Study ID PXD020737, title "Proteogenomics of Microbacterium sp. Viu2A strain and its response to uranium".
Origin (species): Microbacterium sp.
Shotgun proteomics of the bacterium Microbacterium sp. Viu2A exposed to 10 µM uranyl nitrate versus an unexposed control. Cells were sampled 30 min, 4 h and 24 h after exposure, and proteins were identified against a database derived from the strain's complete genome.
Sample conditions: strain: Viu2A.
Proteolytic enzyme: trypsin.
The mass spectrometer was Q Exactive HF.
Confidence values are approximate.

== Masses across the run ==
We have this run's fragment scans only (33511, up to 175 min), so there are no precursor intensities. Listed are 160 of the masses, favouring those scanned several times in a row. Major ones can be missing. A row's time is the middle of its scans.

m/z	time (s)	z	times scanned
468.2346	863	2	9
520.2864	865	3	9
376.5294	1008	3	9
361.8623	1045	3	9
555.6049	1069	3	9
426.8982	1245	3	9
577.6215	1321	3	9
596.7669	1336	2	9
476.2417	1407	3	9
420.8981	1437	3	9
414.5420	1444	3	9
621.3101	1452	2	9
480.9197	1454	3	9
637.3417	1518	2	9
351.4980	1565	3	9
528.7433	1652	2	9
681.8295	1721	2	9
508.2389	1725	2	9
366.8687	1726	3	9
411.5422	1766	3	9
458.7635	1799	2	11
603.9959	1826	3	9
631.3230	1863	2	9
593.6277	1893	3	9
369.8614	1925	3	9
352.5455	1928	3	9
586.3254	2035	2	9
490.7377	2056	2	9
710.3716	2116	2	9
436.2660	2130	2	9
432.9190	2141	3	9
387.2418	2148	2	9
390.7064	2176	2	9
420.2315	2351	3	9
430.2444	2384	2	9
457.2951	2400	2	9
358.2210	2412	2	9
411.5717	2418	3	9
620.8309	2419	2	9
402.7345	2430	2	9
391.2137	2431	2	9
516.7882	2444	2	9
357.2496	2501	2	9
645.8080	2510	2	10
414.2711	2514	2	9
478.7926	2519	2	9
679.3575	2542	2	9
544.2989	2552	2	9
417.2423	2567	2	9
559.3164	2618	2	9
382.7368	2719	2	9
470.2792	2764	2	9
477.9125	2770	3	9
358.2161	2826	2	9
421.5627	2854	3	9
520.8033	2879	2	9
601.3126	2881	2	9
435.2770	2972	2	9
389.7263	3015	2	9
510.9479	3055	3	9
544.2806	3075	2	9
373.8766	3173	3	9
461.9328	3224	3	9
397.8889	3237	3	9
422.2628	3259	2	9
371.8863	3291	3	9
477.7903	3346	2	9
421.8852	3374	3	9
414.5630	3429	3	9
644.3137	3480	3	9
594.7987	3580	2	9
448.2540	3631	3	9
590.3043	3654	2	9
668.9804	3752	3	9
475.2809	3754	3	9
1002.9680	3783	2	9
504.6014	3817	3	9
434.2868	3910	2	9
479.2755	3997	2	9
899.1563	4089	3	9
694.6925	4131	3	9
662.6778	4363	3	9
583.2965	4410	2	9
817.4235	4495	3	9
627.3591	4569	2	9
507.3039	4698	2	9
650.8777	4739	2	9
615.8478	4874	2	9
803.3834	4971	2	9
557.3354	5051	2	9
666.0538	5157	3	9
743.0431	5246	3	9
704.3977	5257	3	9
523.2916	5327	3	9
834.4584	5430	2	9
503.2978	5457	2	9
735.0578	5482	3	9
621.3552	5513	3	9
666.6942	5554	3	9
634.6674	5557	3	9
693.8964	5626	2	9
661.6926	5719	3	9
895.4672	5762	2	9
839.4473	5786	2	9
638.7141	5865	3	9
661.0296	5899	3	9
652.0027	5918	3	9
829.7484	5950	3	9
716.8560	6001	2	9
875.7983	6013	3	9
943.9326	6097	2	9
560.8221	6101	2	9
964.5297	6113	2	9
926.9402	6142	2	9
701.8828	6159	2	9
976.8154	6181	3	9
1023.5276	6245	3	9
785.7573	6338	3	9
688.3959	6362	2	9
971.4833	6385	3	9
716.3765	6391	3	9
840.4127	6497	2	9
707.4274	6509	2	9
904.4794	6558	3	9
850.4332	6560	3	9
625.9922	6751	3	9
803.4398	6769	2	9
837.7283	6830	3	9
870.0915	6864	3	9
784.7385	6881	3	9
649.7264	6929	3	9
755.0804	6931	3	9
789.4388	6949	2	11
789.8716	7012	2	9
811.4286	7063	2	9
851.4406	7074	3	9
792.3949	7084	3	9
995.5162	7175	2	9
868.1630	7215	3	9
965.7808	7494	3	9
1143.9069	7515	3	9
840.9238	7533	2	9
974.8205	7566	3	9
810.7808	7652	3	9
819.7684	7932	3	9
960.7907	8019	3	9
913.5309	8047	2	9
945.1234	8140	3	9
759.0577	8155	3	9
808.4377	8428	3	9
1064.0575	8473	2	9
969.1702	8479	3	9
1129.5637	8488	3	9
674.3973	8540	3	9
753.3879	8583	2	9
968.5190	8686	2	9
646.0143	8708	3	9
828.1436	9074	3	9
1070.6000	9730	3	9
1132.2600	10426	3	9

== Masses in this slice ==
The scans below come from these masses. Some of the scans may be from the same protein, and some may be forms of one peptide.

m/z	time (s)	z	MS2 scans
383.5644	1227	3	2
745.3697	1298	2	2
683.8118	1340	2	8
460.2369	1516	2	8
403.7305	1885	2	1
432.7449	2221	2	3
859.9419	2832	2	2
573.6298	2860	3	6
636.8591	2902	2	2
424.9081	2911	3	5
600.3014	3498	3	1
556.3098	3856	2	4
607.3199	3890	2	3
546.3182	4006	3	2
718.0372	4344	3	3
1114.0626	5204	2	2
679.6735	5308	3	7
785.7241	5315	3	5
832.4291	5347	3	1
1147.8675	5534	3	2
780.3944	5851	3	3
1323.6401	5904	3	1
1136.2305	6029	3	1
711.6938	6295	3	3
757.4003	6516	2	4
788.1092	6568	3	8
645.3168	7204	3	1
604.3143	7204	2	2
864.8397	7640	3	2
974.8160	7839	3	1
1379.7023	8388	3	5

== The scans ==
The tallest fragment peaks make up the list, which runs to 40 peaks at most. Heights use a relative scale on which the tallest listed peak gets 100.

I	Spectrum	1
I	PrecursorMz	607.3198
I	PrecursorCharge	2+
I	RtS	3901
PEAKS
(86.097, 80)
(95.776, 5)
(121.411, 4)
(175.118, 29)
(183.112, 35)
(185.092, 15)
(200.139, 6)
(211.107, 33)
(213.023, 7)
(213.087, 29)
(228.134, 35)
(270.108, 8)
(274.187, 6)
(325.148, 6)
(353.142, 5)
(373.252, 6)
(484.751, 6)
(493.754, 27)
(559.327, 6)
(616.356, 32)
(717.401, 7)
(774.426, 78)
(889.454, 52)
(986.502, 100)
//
Fragment annotation:
* 175.118 = y1 +R
* 274.187 = y2 +V
* 373.252 = y3 +V
* 559.327 = y4 +W
* 616.356 = y5 +G
* 717.401 = y6 +T
* 774.426 = y7 +G
* 889.454 = y8 +D
* 986.502 = y9 +P
* 493.754 = y9(2+)
* 228.134 = b2 +LN
* 484.751 = y9-H2O(2+)
* 211.107 = b2-NH3
* 200.139 = a2
* 185.092 = int PD-CO
* 213.087 = int PD
* 270.108 = int PDG
* 86.097 = Imm-L/I
Match: LNPDGTGWVVR
How sure: near certain, 99%
Also possible: nothing close
Source protein: Uncharacterized protein (F6W70_09220, A0A4Y4B7N7, Microbacterium maritypicum)

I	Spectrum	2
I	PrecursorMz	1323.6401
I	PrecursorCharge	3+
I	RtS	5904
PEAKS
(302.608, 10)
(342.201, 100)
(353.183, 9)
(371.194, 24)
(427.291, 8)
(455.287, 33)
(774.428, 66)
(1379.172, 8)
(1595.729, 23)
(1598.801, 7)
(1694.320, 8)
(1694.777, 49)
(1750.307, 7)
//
Fragment annotation:
* 774.428 = y7
* 342.201 = b3 +VIE
* 455.287 = b4 +L
* 427.291 = a4
* 353.183 = int ELQ-H2O
* 371.194 = int ELQ
Match: VIELQPTPYGDC[Carbamidomethyl]LYNLHQDDNNRLNPDGTGWVVR
How sure: toss-up, 60%
Also possible: nothing close
Source protein: Uncharacterized protein (F6W70_09220, A0A4Y4B7N7, Microbacterium maritypicum), if the peptide is right

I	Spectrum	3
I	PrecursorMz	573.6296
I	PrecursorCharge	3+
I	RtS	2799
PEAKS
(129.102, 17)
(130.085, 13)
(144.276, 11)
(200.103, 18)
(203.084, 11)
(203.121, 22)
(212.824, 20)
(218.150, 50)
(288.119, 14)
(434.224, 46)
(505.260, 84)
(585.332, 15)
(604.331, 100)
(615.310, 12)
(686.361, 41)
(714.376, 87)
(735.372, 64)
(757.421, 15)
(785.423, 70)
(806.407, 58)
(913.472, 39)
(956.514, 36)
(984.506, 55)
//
Fragment annotation:
* 218.150 = y2 +AK
* 434.224 = y4 +SE
* 505.260 = y5 +A
* 604.331 = y6 +V
* 735.372 = y7 +M
* 806.407 = y8 +A
* 585.332 = b5
* 714.376 = b6 +E
* 785.423 = b7 +A
* 913.472 = b8 +Q
* 984.506 = b9 +A
* 129.102 = y1-H2O
* 130.085 = y1-NH3
* 757.421 = a7
* 956.514 = a9
* 200.103 = int AQ
* 203.084 = int AM
* 288.119 = int ASE
Match: VLRSEEAQAMVASEAK
How sure: near certain, 99%
Also possible: nothing close
Source protein: 30S ribosomal protein S6 (rpsF, A0ACD4B662, Microbacterium maritypicum)

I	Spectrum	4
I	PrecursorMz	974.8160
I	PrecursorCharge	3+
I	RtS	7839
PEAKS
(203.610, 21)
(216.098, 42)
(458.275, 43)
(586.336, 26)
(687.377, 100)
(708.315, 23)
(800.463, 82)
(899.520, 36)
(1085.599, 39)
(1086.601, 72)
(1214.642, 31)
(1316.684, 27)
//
Fragment annotation:
* 458.275 = y4
* 586.336 = y5 +Q
* 687.377 = y6 +T
* 800.463 = y7 +I
* 899.520 = y8 +V
* 1085.599 = y10 +GE
* 1214.642 = y11 +E
* 216.098 = b2 +TN
Match: TNYDEIDFSPIQALTEGEVITQSPVR
How sure: very likely, 90%
Also possible: nothing close
Source protein: 3-hydroxyacyl-CoA dehydrogenase (MLI01_19590, A0A4Y4B9V7, Microbacterium maritypicum)

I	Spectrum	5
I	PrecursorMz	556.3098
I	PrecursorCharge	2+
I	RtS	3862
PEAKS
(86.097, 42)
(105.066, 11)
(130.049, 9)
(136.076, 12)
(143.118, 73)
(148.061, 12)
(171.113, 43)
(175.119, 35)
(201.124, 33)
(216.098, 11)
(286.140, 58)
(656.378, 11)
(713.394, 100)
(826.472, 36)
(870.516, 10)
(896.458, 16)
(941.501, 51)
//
Fragment annotation:
* 175.119 = y1 +R
* 656.378 = y6
* 713.394 = y7 +G
* 826.472 = y8 +I
* 941.501 = y9 +D
* 171.113 = b2 +AV
* 286.140 = b3 +D
* 143.118 = a2
* 86.097 = Imm-L/I
Match: AVDIGGPDVLR
How sure: near certain, 99%
Also possible: nothing close
Source protein: SDR family oxidoreductase (F6W70_10895, A0AAD3X0M5, Microbacterium maritypicum)

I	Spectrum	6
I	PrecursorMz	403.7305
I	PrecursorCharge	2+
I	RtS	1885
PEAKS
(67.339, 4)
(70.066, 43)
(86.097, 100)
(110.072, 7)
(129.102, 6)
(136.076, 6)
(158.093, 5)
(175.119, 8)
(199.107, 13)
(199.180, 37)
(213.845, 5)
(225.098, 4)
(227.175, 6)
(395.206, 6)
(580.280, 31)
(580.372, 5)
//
Fragment annotation:
* 175.119 = y1 +R
* 395.206 = y3 +GY
* 580.280 = y5 +NA
* 227.175 = b2 +LL
* 158.093 = y1-NH3
* 199.180 = a2
* 86.097 = Imm-L/I
* 136.076 = Imm-Y
Match: LLNAGYR
How sure: very likely, 85%
Also possible: nothing close
Source protein: SDR family oxidoreductase (F6W70_10895, A0AAD3X0M5, Microbacterium maritypicum)

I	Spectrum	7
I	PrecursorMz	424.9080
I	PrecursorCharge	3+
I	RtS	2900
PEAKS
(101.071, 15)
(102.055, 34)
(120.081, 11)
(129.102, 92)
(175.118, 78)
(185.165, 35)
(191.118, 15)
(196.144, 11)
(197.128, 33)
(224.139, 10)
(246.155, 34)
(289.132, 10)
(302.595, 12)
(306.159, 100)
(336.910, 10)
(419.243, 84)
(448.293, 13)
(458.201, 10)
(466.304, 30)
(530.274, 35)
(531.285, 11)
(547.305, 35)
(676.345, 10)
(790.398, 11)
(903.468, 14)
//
Fragment annotation:
* 175.118 = y1 +R
* 306.159 = y2 +M
* 419.243 = y3 +I
* 547.305 = y4 +Q
* 676.345 = y5 +E
* 790.398 = y6 +N
* 903.468 = y7 +L
* 289.132 = y2-NH3
* 530.274 = y4-NH3
* 224.139 = b2-H2O
* 466.304 = b4-NH3
* 101.071 = a1
* 102.055 = Imm-E
Match: QLKLNEQIMR
How sure: near certain, 99%
Also possible: nothing close
Source protein: 30S ribosomal protein S6 (rpsF, A0ACD4B662, Microbacterium maritypicum)

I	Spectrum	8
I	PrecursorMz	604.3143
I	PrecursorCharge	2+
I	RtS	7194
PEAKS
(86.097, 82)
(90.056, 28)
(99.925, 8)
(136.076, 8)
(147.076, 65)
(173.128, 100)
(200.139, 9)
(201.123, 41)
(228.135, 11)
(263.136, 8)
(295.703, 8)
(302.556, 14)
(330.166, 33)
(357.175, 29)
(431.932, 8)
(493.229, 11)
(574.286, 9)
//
Fragment annotation:
* 90.056 = y1 +A
* 147.076 = y2 +G
* 201.123 = b2 +SI
* 330.166 = b3 +E
* 493.229 = b4 +Y
* 357.175 = y4-NH3
* 574.286 = b5-H2O
* 173.128 = a2
* 200.139 = int NL-CO
* 228.135 = int NL
* 86.097 = Imm-L/I
* 136.076 = Imm-Y
Match: SIEYVLENLGA
How sure: near certain, 99%
Also possible: nothing close
Source protein: phosphoserine transaminase (F6W70_04055, A0AAD3ZZJ2, Microbacterium maritypicum)

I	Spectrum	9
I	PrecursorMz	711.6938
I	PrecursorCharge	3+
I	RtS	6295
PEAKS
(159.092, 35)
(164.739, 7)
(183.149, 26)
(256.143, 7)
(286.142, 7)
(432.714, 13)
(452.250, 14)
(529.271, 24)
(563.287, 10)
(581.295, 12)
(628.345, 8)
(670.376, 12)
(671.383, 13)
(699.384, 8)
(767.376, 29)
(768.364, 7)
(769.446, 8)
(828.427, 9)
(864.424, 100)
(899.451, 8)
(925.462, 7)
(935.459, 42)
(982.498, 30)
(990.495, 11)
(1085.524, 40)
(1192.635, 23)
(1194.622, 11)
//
Fragment annotation:
* 452.250 = y4
* 581.295 = y5 +E
* 767.376 = y6 +W
* 864.424 = y7 +P
* 432.714 = y7(2+)
* 935.459 = y8 +A
* 628.345 = b5
* 699.384 = b6 +A
* 828.427 = b7 +E
* 899.451 = b8 +A
* 1085.524 = b10 +DA
* 563.287 = y5-H2O
* 671.383 = a6
* 159.092 = Imm-W
Match: AKELWAEADAIAPWEGTFK
How sure: near certain, 99%
Also possible: nothing close
Source protein: ABC transporter substrate-binding protein (F6W70_05415, A0AAD3ZZA7, Microbacterium maritypicum)

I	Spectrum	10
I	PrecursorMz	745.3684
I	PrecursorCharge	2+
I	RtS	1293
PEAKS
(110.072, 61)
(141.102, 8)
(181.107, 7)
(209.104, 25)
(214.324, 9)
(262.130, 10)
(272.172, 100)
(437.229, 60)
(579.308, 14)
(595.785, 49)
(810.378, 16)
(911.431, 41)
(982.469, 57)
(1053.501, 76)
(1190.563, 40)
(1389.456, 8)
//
Fragment annotation:
* 272.172 = y2 +PR
* 810.378 = y7
* 911.431 = y8 +T
* 982.469 = y9 +A
* 1053.501 = y10 +A
* 1190.563 = y11 +H
* 595.785 = y11(2+)
* 437.229 = b3 +LWH
* 579.308 = b5 +AA
* 181.107 = int HA-CO
* 209.104 = int HA
* 110.072 = Imm-H
Match: LWHAATHNGTEPR
How sure: near certain, 99%
Also possible: nothing close
Source protein: Uncharacterized protein (F6W70_09220, A0A4Y4B7N7, Microbacterium maritypicum)

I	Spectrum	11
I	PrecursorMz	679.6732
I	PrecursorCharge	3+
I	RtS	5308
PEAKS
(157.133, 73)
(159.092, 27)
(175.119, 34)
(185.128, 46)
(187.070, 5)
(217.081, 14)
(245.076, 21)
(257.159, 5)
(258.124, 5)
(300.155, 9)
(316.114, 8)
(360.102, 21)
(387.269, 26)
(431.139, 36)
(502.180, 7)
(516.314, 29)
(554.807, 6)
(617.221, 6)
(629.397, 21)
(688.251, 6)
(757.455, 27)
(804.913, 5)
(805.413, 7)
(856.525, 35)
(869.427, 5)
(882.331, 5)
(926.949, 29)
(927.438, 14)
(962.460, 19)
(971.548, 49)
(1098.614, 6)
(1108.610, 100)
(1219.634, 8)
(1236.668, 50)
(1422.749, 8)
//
Fragment annotation:
* 175.119 = y1 +R
* 387.269 = y3 +LV
* 516.314 = y4 +E
* 629.397 = y5 +I
* 757.455 = y6 +Q
* 856.525 = y7 +V
* 971.548 = y8 +D
* 1108.610 = y9 +H
* 554.807 = y9(2+)
* 1236.668 = y10 +Q
* 1422.749 = y11 +W
* 804.913 = y13(2+) +DA
* 869.427 = y14(2+) +E
* 926.949 = y15(2+) +D
* 962.460 = y16(2+) +A
* 185.128 = b2 +IA
* 300.155 = b3 +D
* 257.159 = y2-NH3
* 1219.634 = y10-NH3
* 157.133 = a2
* 187.070 = int AD
* 217.081 = int DE-CO
* 245.076 = int DE
* 258.124 = int AW
* 316.114 = int ADE
* 360.102 = int DED
* 431.139 = int ADED
* 159.092 = Imm-W
* 805.413 = y13(2+) iso1
Match: IADEDAWQHDVQIELVR
How sure: near certain, 99%
Also possible: nothing close
Source protein: ABC transporter substrate-binding protein (F6W70_05415, A0AAD3ZZA7, Microbacterium maritypicum)

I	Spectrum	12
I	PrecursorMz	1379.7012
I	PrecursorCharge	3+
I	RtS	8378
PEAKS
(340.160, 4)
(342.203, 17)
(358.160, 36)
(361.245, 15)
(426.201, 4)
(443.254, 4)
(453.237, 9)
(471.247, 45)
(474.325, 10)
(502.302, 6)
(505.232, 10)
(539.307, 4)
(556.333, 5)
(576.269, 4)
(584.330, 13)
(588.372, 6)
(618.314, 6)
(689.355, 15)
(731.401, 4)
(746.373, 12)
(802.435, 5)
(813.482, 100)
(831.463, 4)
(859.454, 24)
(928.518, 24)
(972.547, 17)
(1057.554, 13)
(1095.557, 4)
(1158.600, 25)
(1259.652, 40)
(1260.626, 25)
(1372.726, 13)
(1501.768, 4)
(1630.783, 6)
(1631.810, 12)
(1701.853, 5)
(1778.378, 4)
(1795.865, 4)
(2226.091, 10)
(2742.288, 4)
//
Fragment annotation:
* 361.245 = y3 +TIK
* 474.325 = y4 +L
* 588.372 = y5 +N
* 813.482 = y7 +PQ
* 928.518 = y8 +D
* 1057.554 = y9 +E
* 1158.600 = y10 +T
* 1259.652 = y11 +T
* 1372.726 = y12 +I
* 1501.768 = y13 +E
* 1701.853 = y15 +AE
* 2226.091 = y20
* 342.203 = b3 +ILD
* 471.247 = b4 +E
* 584.330 = b5 +I
* 731.401 = b6 +F
* 802.435 = b7 +A
* 859.454 = b8 +G
* 972.547 = b9 +L
* 453.237 = b4-H2O
* 556.333 = a5
* 831.463 = a8
* 340.160 = int PQN
* 358.160 = int LDE
* 426.201 = int PVND
* 505.232 = int DEIF
Match: ILDEIFAGLIYYDAEGKPVNDVAEEITTEDPQNLTIK
How sure: near certain, 99%
Also possible: nothing close
Source protein: ABC transporter substrate-binding protein (F6W70_05415, A0AAD3ZZA7, Microbacterium maritypicum)

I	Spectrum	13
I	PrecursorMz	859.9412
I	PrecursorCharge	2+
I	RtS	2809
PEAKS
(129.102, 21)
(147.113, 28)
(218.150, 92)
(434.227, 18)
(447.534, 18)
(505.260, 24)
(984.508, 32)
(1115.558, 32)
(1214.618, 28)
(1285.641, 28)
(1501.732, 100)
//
The same neutral mass as scan 3, in a different charge state and at about the same time. Recurring here: that scan's b9, y2, y4 and y5.
Fragment annotation:
* 147.113 = y1 +K
* 218.150 = y2 +A
* 434.227 = y4 +SE
* 505.260 = y5 +A
* 984.508 = b9
* 1115.558 = b10 +M
* 1214.618 = b11 +V
* 1285.641 = b12 +A
* 1501.732 = b14 +SE
* 129.102 = y1-H2O
Match: VLRSEEAQAMVASEAK
How sure: very likely, 90%
Also possible: nothing close
Source protein: 30S ribosomal protein S6 (rpsF, A0ACD4B662, Microbacterium maritypicum)

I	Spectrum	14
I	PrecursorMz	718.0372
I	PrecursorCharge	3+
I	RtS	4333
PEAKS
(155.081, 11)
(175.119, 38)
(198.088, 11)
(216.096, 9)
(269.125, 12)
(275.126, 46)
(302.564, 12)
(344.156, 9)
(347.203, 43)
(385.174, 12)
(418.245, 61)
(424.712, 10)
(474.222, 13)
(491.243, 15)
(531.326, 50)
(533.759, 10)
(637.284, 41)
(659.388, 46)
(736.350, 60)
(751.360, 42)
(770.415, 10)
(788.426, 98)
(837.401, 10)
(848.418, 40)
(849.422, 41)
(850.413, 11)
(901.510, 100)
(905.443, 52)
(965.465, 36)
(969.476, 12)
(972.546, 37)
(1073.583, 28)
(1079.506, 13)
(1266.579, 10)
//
Fragment annotation:
* 175.119 = y1 +R
* 347.203 = y3 +TA
* 418.245 = y4 +A
* 531.326 = y5 +L
* 659.388 = y6 +Q
* 788.426 = y7 +E
* 901.510 = y8 +L
* 972.546 = y9 +A
* 1073.583 = y10 +T
* 275.126 = b2 +HH
* 474.222 = b4 +QA
* 637.284 = b5 +Y
* 736.350 = b6 +V
* 837.401 = b7 +T
* 965.465 = b9 +GA
* 1079.506 = b10 +N
* 770.415 = y7-H2O
* 385.174 = b3-H2O
* 198.088 = int NT-H2O
* 216.096 = int NT
* 344.156 = int TGAN
Match: HHQAYVTGANTALEQLATAR
How sure: near certain, 99%
Also possible: nothing close
Source protein: Superoxide dismutase (MLI01_15220, A0A4Y4B8U6, Microbacterium maritypicum)
Apparently also in the isolation window: GITHFDLANNYGPPYGSAEK, charge 3, m/z 717.68; its peaks: y5 491.243, y7 751.360, y8 848.418, y9 905.443, b9 969.476

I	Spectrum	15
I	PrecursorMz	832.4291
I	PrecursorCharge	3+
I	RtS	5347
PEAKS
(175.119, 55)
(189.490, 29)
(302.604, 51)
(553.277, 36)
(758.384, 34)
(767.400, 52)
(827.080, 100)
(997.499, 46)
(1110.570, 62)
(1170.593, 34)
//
Fragment annotation:
* 175.119 = y1 +R
* 553.277 = y5
* 767.400 = y7 +TI
* 997.499 = y9 +TE
* 1110.570 = y10 +I
* 758.384 = b7
Match: RQALSMAINRDEITETIFSGSR
How sure: very likely, 90%
Also possible: nothing close
Source protein: ABC transporter substrate-binding protein (F6W70_05415, A0AAD3ZZA7, Microbacterium maritypicum)

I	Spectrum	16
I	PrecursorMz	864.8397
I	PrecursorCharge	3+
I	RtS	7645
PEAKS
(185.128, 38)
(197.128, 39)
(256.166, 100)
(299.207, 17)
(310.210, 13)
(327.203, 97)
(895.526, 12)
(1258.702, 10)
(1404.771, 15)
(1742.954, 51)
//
Fragment annotation:
* 895.526 = y8
* 1404.771 = y12
* 1742.954 = y16
* 185.128 = b2 +AI
* 256.166 = b3 +A
* 327.203 = b4 +A
* 299.207 = a4
* 197.128 = int PV
* 310.210 = int LPV
Match: AIAALPVLTPGLASHWVNLVTPVPR
How sure: very likely, 90%
Also possible: nothing close
Source protein: SDR family oxidoreductase (F6W70_10895, A0AAD3X0M5, Microbacterium maritypicum)

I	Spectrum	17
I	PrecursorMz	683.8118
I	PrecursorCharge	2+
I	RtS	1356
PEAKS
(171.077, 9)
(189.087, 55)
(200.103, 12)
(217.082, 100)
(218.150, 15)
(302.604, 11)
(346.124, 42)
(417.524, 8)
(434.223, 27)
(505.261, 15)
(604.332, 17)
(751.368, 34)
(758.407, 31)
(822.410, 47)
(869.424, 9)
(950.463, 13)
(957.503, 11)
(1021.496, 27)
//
Compared with scan 3, the neutral mass is about 352.26 Da lighter. Shared peaks include scan 3's y2, y4, y5 and y6.
Fragment annotation:
* 218.150 = y2 +AK
* 434.223 = y4 +SE
* 505.261 = y5 +A
* 604.332 = y6 +V
* 751.368 = y7 +M[Oxidation]
* 822.410 = y8 +A
* 950.463 = y9 +Q
* 1021.496 = y10 +A
* 217.082 = b2 +SE
* 346.124 = b3 +E
* 758.407 = y8-CH4SO
* 957.503 = y10-CH4SO
* 189.087 = a2
* 200.103 = int AQ
Match: SEEAQAM[Oxidation]VASEAK
How sure: near certain, 99%
Also possible: nothing close
Source protein: 30S ribosomal protein S6 (rpsF, A0ACD4B662, Microbacterium maritypicum)

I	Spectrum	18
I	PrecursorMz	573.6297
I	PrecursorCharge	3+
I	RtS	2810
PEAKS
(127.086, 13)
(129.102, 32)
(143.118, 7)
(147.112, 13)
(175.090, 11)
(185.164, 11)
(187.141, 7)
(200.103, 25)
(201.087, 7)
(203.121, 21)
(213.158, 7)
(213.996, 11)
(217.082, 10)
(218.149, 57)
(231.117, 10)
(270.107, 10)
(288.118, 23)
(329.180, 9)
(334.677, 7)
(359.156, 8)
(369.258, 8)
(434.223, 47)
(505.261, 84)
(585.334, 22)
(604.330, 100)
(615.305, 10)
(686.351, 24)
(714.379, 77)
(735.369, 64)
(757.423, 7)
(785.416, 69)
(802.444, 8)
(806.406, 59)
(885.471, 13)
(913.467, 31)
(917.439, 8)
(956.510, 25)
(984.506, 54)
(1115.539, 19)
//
Same precursor as scan 3 and at about the same time. Shared peaks include scan 3's b8, b9, y2, y4, y5, y6, y7 and y8.
Fragment annotation:
* 147.112 = y1 +K
* 218.149 = y2 +A
* 434.223 = y4 +SE
* 505.261 = y5 +A
* 604.330 = y6 +V
* 735.369 = y7 +M
* 806.406 = y8 +A
* 213.158 = b2 +VL
* 369.258 = b3 +R
* 585.334 = b5 +SE
* 714.379 = b6 +E
* 785.416 = b7 +A
* 913.467 = b8 +Q
* 984.506 = b9 +A
* 1115.539 = b10 +M
* 129.102 = y1-H2O
* 329.180 = y3-H2O
* 917.439 = y9-NH3
* 185.164 = a2
* 757.423 = a7
* 885.471 = a8
* 956.510 = a9
* 200.103 = int AQ
* 201.087 = int EA
* 203.121 = int MV-CO
* 217.082 = int SE
* 231.117 = int MV
* 270.107 = int ASE-H2O
* 288.118 = int ASE
* 359.156 = int ASEA
Match: VLRSEEAQAMVASEAK
How sure: near certain, 99%
Also possible: nothing close
Source protein: 30S ribosomal protein S6 (rpsF, A0ACD4B662, Microbacterium maritypicum)

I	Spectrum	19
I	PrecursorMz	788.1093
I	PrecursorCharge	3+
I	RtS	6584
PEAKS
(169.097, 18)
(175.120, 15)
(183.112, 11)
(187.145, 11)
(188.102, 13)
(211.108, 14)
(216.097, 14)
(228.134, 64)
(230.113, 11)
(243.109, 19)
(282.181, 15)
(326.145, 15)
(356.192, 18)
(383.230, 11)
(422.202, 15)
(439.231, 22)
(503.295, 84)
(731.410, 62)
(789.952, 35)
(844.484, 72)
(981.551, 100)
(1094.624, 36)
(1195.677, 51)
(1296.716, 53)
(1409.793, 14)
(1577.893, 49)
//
Fragment annotation:
* 175.120 = y1 +R
* 503.295 = y4 +SQL
* 731.410 = y6 +LD
* 844.484 = y7 +L
* 981.551 = y8 +H
* 1094.624 = y9 +L
* 1195.677 = y10 +T
* 1296.716 = y11 +T
* 1409.793 = y12 +L
* 1577.893 = y14 +PA
* 228.134 = b2 +LN
* 356.192 = b3 +Q
* 211.108 = b2-NH3
* 439.231 = b4-H2O
* 169.097 = int PA
* 188.102 = int NT-CO
* 216.097 = int NT
* 230.113 = int QT
* 243.109 = int NQ
* 282.181 = int PAL
* 383.230 = int TPAL
Match: LNQTLNTPALTTLHLLDSQLR
How sure: near certain, 99%
Also possible: nothing close
Source protein: phosphoserine transaminase (F6W70_04055, A0AAD3ZZJ2, Microbacterium maritypicum)

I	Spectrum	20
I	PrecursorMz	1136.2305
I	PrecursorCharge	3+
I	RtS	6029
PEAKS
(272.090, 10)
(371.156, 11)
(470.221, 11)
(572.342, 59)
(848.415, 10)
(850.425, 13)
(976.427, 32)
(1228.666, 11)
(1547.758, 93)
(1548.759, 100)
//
Fragment annotation:
* 572.342 = y5
* 850.425 = y7 +YD
* 1547.758 = y14
* 848.415 = b8
* 1228.666 = b12
* 371.156 = int PGSE
* 470.221 = int DPEK
* 1548.759 = y14 iso1
Match: TPAKDFTSPVIAGWSDSVPGSEVLDYDPEKAK
How sure: toss-up, 60%
Also possible: nothing close
Source protein: ABC transporter substrate-binding protein (F6W70_05415, A0AAD3ZZA7, Microbacterium maritypicum), if the peptide is right

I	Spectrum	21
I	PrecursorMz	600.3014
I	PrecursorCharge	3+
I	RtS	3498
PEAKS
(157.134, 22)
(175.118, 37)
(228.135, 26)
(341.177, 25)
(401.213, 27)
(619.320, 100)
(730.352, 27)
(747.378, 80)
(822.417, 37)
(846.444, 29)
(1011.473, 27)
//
Fragment annotation:
* 175.118 = y1 +R
* 401.213 = y3 +PE
* 619.320 = y5 +AF
* 747.378 = y6 +Q
* 846.444 = y7 +V
* 822.417 = b8
* 730.352 = y6-NH3
* 228.135 = int VQ
Match: VAAHVQDTMVQAFPER
How sure: very likely, 90%
Also possible: nothing close
Source protein: 3-hydroxyacyl-CoA dehydrogenase (MLI01_19590, A0A4Y4B9V7, Microbacterium maritypicum)

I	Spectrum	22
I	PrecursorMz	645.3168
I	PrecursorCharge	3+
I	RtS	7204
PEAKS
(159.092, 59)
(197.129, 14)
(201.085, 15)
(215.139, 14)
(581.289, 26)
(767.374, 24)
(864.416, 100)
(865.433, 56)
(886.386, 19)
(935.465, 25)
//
Against scan 9, this peptide measures about 199.13 Da lighter. Recurring here: that scan's y5, y6, y7 and y8. Moved by the same mass: scan 9's b10 to 886.386 (b8 here).
Fragment annotation:
* 581.289 = y5
* 767.374 = y6 +W
* 864.416 = y7 +P
* 935.465 = y8 +A
* 886.386 = b8
* 215.139 = a2
* 201.085 = int AE
* 159.092 = Imm-W
Match: ELWAEADAIAPWEGTFK
How sure: very likely, 90%
Also possible: nothing close
Source protein: ABC transporter substrate-binding protein (F6W70_05415, A0AAD3ZZA7, Microbacterium maritypicum)

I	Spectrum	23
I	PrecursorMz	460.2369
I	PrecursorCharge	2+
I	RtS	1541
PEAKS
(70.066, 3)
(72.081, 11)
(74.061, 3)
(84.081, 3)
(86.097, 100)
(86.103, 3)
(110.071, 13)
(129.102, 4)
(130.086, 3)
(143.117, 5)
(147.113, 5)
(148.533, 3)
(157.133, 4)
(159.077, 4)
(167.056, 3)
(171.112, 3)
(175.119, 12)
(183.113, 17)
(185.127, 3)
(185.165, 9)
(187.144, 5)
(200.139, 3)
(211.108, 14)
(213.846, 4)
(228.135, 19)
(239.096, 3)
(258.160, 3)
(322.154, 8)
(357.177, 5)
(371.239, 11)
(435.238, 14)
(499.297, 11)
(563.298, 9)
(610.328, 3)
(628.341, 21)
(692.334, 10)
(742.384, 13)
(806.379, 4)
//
Fragment annotation:
* 175.119 = y1 +R
* 322.154 = y2 +M[Oxidation]
* 435.238 = y3 +I
* 563.298 = y4 +Q
* 692.334 = y5 +E
* 806.379 = y6 +N
* 228.135 = b2 +LN
* 357.177 = b3 +E
* 371.239 = y3-CH4SO
* 499.297 = y4-CH4SO
* 628.341 = y5-CH4SO
* 742.384 = y6-CH4SO
* 211.108 = b2-NH3
* 200.139 = a2
* 86.097 = Imm-L/I
Match: LNEQIM[Oxidation]R
How sure: near certain, 99%
Also possible: nothing close
Source protein: 30S ribosomal protein S6 (rpsF, A0ACD4B662, Microbacterium maritypicum)

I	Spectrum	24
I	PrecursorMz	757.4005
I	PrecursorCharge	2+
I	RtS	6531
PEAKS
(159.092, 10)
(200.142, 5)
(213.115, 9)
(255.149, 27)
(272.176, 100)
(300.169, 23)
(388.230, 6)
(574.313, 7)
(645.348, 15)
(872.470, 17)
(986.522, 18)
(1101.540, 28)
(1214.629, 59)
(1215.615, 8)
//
Fragment annotation:
* 388.230 = y4
* 574.313 = y5 +W
* 645.348 = y6 +A
* 872.470 = y9 +GGL
* 986.522 = y10 +N
* 1101.540 = y11 +D
* 1214.629 = y12 +L
* 300.169 = b2 +WI
* 272.176 = a2
* 159.092 = Imm-W
Match: WILDNGGLAWAAAR
How sure: near certain, 99%
Also possible: nothing close
Source protein: phosphoserine transaminase (F6W70_04055, A0AAD3ZZJ2, Microbacterium maritypicum)

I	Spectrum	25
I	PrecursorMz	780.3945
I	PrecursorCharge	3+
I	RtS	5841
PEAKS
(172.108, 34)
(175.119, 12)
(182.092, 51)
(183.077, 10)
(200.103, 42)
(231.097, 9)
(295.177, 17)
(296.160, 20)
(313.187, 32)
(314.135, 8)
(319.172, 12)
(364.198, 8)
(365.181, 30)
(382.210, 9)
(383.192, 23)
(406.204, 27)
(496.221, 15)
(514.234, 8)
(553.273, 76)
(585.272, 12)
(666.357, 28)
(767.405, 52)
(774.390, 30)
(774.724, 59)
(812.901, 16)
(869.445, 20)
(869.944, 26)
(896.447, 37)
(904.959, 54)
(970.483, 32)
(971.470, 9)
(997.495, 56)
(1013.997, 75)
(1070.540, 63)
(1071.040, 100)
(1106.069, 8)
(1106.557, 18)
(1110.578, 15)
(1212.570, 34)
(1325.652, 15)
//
Relative to scan 15, the neutral mass is about 156.10 Da lighter. Shared peaks include scan 15's y1, y5, y7, y9 and y10.
Fragment annotation:
* 175.119 = y1 +R
* 319.172 = y3 +GS
* 406.204 = y4 +S
* 553.273 = y5 +F
* 666.357 = y6 +I
* 767.405 = y7 +T
* 896.447 = y8 +E
* 997.495 = y9 +T
* 1110.578 = y10 +I
* 812.901 = y14(2+)
* 869.445 = y15(2+) +I
* 904.959 = y16(2+) +A
* 970.483 = y17(2+) +M
* 1013.997 = y18(2+) +S
* 1070.540 = y19(2+) +L
* 200.103 = b2 +QA
* 313.187 = b3 +L
* 182.092 = b2-H2O
* 183.077 = b2-NH3
* 295.177 = b3-H2O
* 296.160 = b3-NH3
* 382.210 = b4-H2O
* 383.192 = b4-NH3
* 514.234 = b5-NH3
* 585.272 = b6-NH3
* 1212.570 = b11-NH3
* 1325.652 = b12-NH3
* 172.108 = a2
* 774.390 = precursor-H2O(3+)
* 774.724 = precursor-NH3(3+)
* 231.097 = int TE
* 869.944 = y15(2+) iso1
* 1071.040 = y19(2+) iso1
Match: QALSMAINRDEITETIFSGSR
How sure: near certain, 99%
Also possible: nothing close
Source protein: ABC transporter substrate-binding protein (F6W70_05415, A0AAD3ZZA7, Microbacterium maritypicum)

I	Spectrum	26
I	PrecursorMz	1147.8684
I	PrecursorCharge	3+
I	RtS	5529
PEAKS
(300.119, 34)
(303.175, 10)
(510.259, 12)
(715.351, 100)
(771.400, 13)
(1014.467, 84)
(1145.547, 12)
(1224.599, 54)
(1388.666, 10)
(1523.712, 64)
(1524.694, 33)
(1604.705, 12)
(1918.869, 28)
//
Fragment annotation:
* 303.175 = y3 +AGR
* 715.351 = y6 +PEW
* 1014.467 = y9 +PSD
* 1224.599 = y11 +PL
* 1523.712 = y14 +PSD
* 771.400 = b7
* 1145.547 = b10 +TSW
* 1388.666 = b12 +QD
* 1604.705 = b14 +SE
* 1918.869 = b18
* 300.119 = int PSD
Match: VRGDTIETSWQDSEVSGAPSDPLPSDPEWAGR
How sure: very likely, 90%
Also possible: nothing close
Source protein: SDR family oxidoreductase (F6W70_10895, A0AAD3X0M5, Microbacterium maritypicum)

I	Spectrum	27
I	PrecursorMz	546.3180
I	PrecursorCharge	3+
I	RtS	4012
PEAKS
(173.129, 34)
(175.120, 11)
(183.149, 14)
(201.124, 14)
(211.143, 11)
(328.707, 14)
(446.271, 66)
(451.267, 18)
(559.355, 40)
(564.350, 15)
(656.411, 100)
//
Fragment annotation:
* 175.120 = y1 +R
* 446.271 = y4 +TIG
* 559.355 = y5 +L
* 656.411 = y6 +P
* 328.707 = y6(2+)
* 183.149 = int LP-CO
* 211.143 = int LP
Match: AGLELPLGTEPLTIGR
How sure: very likely, 90%
Also possible: nothing close
Source protein: FHA domain-containing protein (MTE01_18670, A0A4Y3QLF4, Microbacterium testaceum)

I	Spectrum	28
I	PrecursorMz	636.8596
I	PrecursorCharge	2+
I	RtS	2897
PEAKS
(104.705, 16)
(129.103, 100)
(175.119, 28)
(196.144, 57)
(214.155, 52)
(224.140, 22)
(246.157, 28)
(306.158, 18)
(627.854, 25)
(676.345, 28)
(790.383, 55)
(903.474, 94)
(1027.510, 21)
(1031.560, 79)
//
Same neutral mass as scan 7, in a different charge state and at about the same time. Recurring here: scan 7's y1, y2, y5, y6 and y7.
Fragment annotation:
* 175.119 = y1 +R
* 306.158 = y2 +M
* 676.345 = y5 +EQI
* 790.383 = y6 +N
* 903.474 = y7 +L
* 1031.560 = y8 +K
* 224.140 = b2-H2O
* 214.155 = a2
* 627.854 = precursor-H2O(2+)
Match: QLKLNEQIMR
How sure: near certain, 99%
Also possible: nothing close
Source protein: 30S ribosomal protein S6 (rpsF, A0ACD4B662, Microbacterium maritypicum)

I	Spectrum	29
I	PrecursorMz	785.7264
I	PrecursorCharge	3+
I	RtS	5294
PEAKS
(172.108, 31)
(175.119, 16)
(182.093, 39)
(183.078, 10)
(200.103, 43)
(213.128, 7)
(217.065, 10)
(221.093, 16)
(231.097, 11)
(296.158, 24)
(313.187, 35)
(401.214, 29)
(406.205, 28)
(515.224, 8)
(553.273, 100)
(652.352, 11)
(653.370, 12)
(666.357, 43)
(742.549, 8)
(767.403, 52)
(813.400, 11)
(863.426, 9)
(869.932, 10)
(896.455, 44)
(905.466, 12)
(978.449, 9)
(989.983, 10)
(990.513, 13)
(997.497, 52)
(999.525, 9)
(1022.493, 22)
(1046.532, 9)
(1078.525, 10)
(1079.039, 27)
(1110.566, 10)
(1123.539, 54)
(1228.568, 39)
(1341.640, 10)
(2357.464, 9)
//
Against scan 25, the neutral mass is about 16.00 Da heavier. The peaks in common include scan 25's b3, y1, y4, y5, y6, y7, y8 and y9.
Fragment annotation:
* 175.119 = y1 +R
* 406.205 = y4 +SGS
* 553.273 = y5 +F
* 666.357 = y6 +I
* 767.403 = y7 +T
* 896.455 = y8 +E
* 997.497 = y9 +T
* 200.103 = b2 +QA
* 313.187 = b3 +L
* 182.093 = b2-H2O
* 183.078 = b2-NH3
* 296.158 = b3-NH3
* 1228.568 = b11-NH3
* 1341.640 = b12-NH3
* 172.108 = a2
* 231.097 = int TE
* 515.224 = int NRDE
Match: QALSM[Oxidation]AINRDEITETIFSGSR
How sure: near certain, 99%
Also possible: nothing close
Source protein: ABC transporter substrate-binding protein (F6W70_05415, A0AAD3ZZA7, Microbacterium maritypicum)

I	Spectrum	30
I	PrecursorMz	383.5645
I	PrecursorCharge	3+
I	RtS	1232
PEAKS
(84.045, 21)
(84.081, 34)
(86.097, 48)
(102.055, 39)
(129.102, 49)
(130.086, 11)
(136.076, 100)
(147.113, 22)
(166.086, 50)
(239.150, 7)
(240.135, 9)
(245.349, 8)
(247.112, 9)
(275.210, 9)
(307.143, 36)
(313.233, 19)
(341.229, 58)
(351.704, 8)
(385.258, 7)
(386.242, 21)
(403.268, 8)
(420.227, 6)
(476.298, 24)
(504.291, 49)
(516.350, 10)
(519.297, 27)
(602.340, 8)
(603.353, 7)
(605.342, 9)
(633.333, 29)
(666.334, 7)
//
Fragment annotation:
* 147.113 = y1 +K
* 275.210 = y2 +K
* 403.268 = y3 +Q
* 516.350 = y4 +I
* 341.229 = b3 +RLA
* 504.291 = b4 +Y
* 633.333 = b5 +E
* 129.102 = y1-H2O
* 130.086 = y1-NH3
* 385.258 = y3-H2O
* 386.242 = y3-NH3
* 313.233 = a3
* 476.298 = a4
* 605.342 = a5
* 84.045 = Imm-E-H2O
* 84.081 = Imm-K-NH3
* 86.097 = Imm-L/I
* 102.055 = Imm-E
* 136.076 = Imm-Y
Match: RLAYEIQKK
How sure: near certain, 99%
Also possible: nothing close
Source protein: 30S ribosomal protein S6 (rpsF, A0ACD4B662, Microbacterium maritypicum)

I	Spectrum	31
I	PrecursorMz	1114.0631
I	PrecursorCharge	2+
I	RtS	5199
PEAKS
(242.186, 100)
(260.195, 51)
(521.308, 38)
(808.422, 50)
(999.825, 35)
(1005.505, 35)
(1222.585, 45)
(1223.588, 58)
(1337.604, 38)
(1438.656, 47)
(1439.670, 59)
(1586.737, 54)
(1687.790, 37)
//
Fragment annotation:
* 260.195 = y2 +IK
* 521.308 = y4 +NF
* 808.422 = y7 +TAD
* 1222.585 = y11
* 1337.604 = y12 +D
* 1438.656 = y13 +T
* 242.186 = b2 +IK
* 1005.505 = b9
* 1223.588 = y11 iso1
* 1439.670 = y13 iso1
Match: IKEGLTFTDGEEVTADNFIK
How sure: very likely, 90%
Also possible: nothing close
Source protein: ABC transporter substrate-binding protein (F6W70_05415, A0AAD3ZZA7, Microbacterium maritypicum)

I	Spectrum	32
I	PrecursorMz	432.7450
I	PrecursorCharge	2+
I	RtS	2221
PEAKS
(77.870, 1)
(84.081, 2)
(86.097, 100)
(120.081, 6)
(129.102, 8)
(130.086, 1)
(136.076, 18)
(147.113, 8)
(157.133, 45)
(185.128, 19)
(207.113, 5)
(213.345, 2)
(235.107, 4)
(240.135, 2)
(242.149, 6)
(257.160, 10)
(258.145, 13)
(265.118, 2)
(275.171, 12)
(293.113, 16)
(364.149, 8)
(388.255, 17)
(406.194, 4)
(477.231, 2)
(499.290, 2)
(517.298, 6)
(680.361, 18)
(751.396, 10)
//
Fragment annotation:
* 147.113 = y1 +K
* 275.171 = y2 +Q
* 388.255 = y3 +I
* 517.298 = y4 +E
* 680.361 = y5 +Y
* 751.396 = y6 +A
* 185.128 = b2 +LA
* 477.231 = b4 +YE
* 129.102 = y1-H2O
* 130.086 = y1-NH3
* 257.160 = y2-H2O
* 258.145 = y2-NH3
* 499.290 = y4-H2O
* 157.133 = a2
* 207.113 = int AY-CO
* 235.107 = int AY
* 242.149 = int IQ
* 265.118 = int YE-CO
* 293.113 = int YE
* 364.149 = int AYE
* 406.194 = int YEI
* 84.081 = Imm-K-NH3
* 86.097 = Imm-L/I
* 136.076 = Imm-Y
Match: LAYEIQK
How sure: near certain, 99%
Also possible: nothing close
Source protein: 30S ribosomal protein S6 (rpsF, A0ACD4B662, Microbacterium maritypicum)

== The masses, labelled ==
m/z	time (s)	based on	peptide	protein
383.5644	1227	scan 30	RLAYEIQKK	rpsF
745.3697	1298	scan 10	LWHAATHNGTEPR	Uncharacterized protein (A0A4Y4B7N7)
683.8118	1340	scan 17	SEEAQAM[Oxidation]VASEAK	rpsF
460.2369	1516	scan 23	LNEQIM[Oxidation]R	rpsF
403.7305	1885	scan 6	LLNAGYR	SDR family oxidoreductase (A0AAD3X0M5)
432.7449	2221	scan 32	LAYEIQK	rpsF
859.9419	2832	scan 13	VLRSEEAQAMVASEAK	rpsF
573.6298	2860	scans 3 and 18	VLRSEEAQAMVASEAK	rpsF
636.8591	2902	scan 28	QLKLNEQIMR	rpsF
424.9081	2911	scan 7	QLKLNEQIMR	rpsF
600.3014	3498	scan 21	VAAHVQDTMVQAFPER	3-hydroxyacyl-CoA dehydrogenase (A0A4Y4B9V7)
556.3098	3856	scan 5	AVDIGGPDVLR	SDR family oxidoreductase (A0AAD3X0M5)
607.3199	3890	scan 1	LNPDGTGWVVR	Uncharacterized protein (A0A4Y4B7N7)
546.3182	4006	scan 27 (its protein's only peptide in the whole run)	AGLELPLGTEPLTIGR	FHA domain-containing protein (A0A4Y3QLF4) (rests on one peptide)
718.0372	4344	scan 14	HHQAYVTGANTALEQLATAR	Superoxide dismutase (A0A4Y4B8U6)
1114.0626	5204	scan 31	IKEGLTFTDGEEVTADNFIK	ABC transporter substrate-binding protein (A0AAD3ZZA7)
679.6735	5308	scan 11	IADEDAWQHDVQIELVR	ABC transporter substrate-binding protein (A0AAD3ZZA7)
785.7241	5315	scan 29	QALSM[Oxidation]AINRDEITETIFSGSR	ABC transporter substrate-binding protein (A0AAD3ZZA7)
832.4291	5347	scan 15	RQALSMAINRDEITETIFSGSR	ABC transporter substrate-binding protein (A0AAD3ZZA7)
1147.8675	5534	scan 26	VRGDTIETSWQDSEVSGAPSDPLPSDPEWAGR	SDR family oxidoreductase (A0AAD3X0M5)
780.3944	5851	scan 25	QALSMAINRDEITETIFSGSR	ABC transporter substrate-binding protein (A0AAD3ZZA7)
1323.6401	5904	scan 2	VIELQPTPYGDC[Carbamidomethyl]LYNLHQDDNNRLNPDGTGWVVR (uncertain)	Uncharacterized protein (A0A4Y4B7N7), if the peptide is right
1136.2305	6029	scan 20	TPAKDFTSPVIAGWSDSVPGSEVLDYDPEKAK (uncertain)	ABC transporter substrate-binding protein (A0AAD3ZZA7), if the peptide is right
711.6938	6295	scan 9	AKELWAEADAIAPWEGTFK	ABC transporter substrate-binding protein (A0AAD3ZZA7)
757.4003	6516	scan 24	WILDNGGLAWAAAR	phosphoserine transaminase (A0AAD3ZZJ2)
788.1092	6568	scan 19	LNQTLNTPALTTLHLLDSQLR	phosphoserine transaminase (A0AAD3ZZJ2)
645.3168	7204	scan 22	ELWAEADAIAPWEGTFK	ABC transporter substrate-binding protein (A0AAD3ZZA7)
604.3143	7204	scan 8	SIEYVLENLGA	phosphoserine transaminase (A0AAD3ZZJ2)
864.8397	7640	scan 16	AIAALPVLTPGLASHWVNLVTPVPR	SDR family oxidoreductase (A0AAD3X0M5)
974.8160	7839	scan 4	TNYDEIDFSPIQALTEGEVITQSPVR	3-hydroxyacyl-CoA dehydrogenase (A0A4Y4B9V7)
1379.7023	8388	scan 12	ILDEIFAGLIYYDAEGKPVNDVAEEITTEDPQNLTIK	ABC transporter substrate-binding protein (A0AAD3ZZA7)

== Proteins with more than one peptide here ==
- Scans 1 and 10: 2 peptides of Uncharacterized protein (F6W70_09220, A0A4Y4B7N7, Microbacterium maritypicum). These scans cover residues 124-134 and 177-189 of its 257 residues. Scan 2 may belong here too.
- Scans 3, 7, 13, 17, 18, 23, 28, 30 and 32: 6 peptides of 30S ribosomal protein S6 (rpsF, A0ACD4B662, Microbacterium maritypicum). These scans cover residues 48-56, 79-88 and 91-106 of its 122 residues.
- Scans 4 and 21: 2 peptides of 3-hydroxyacyl-CoA dehydrogenase (MLI01_19590, A0A4Y4B9V7, Microbacterium maritypicum). These scans cover residues 6-31 and 580-595 of its 718 residues.
- Scans 5, 6, 16 and 26: 4 peptides of SDR family oxidoreductase (F6W70_10895, A0AAD3X0M5, Microbacterium maritypicum). These scans cover residues 44-50, 227-237, 255-279 and 325-356 of its 514 residues.
- Scans 8, 19 and 24: 3 peptides of phosphoserine transaminase (F6W70_04055, A0AAD3ZZJ2, Microbacterium maritypicum). These scans cover residues 238-272 and 360-370 of its 370 residues.
- Scans 9, 11, 12, 15, 22, 25, 29 and 31: 7 peptides of ABC transporter substrate-binding protein (F6W70_05415, A0AAD3ZZA7, Microbacterium maritypicum). These scans cover residues 76-132, 221-237, 323-344 and 375-393 of its 550 residues. Scan 20 may belong here too.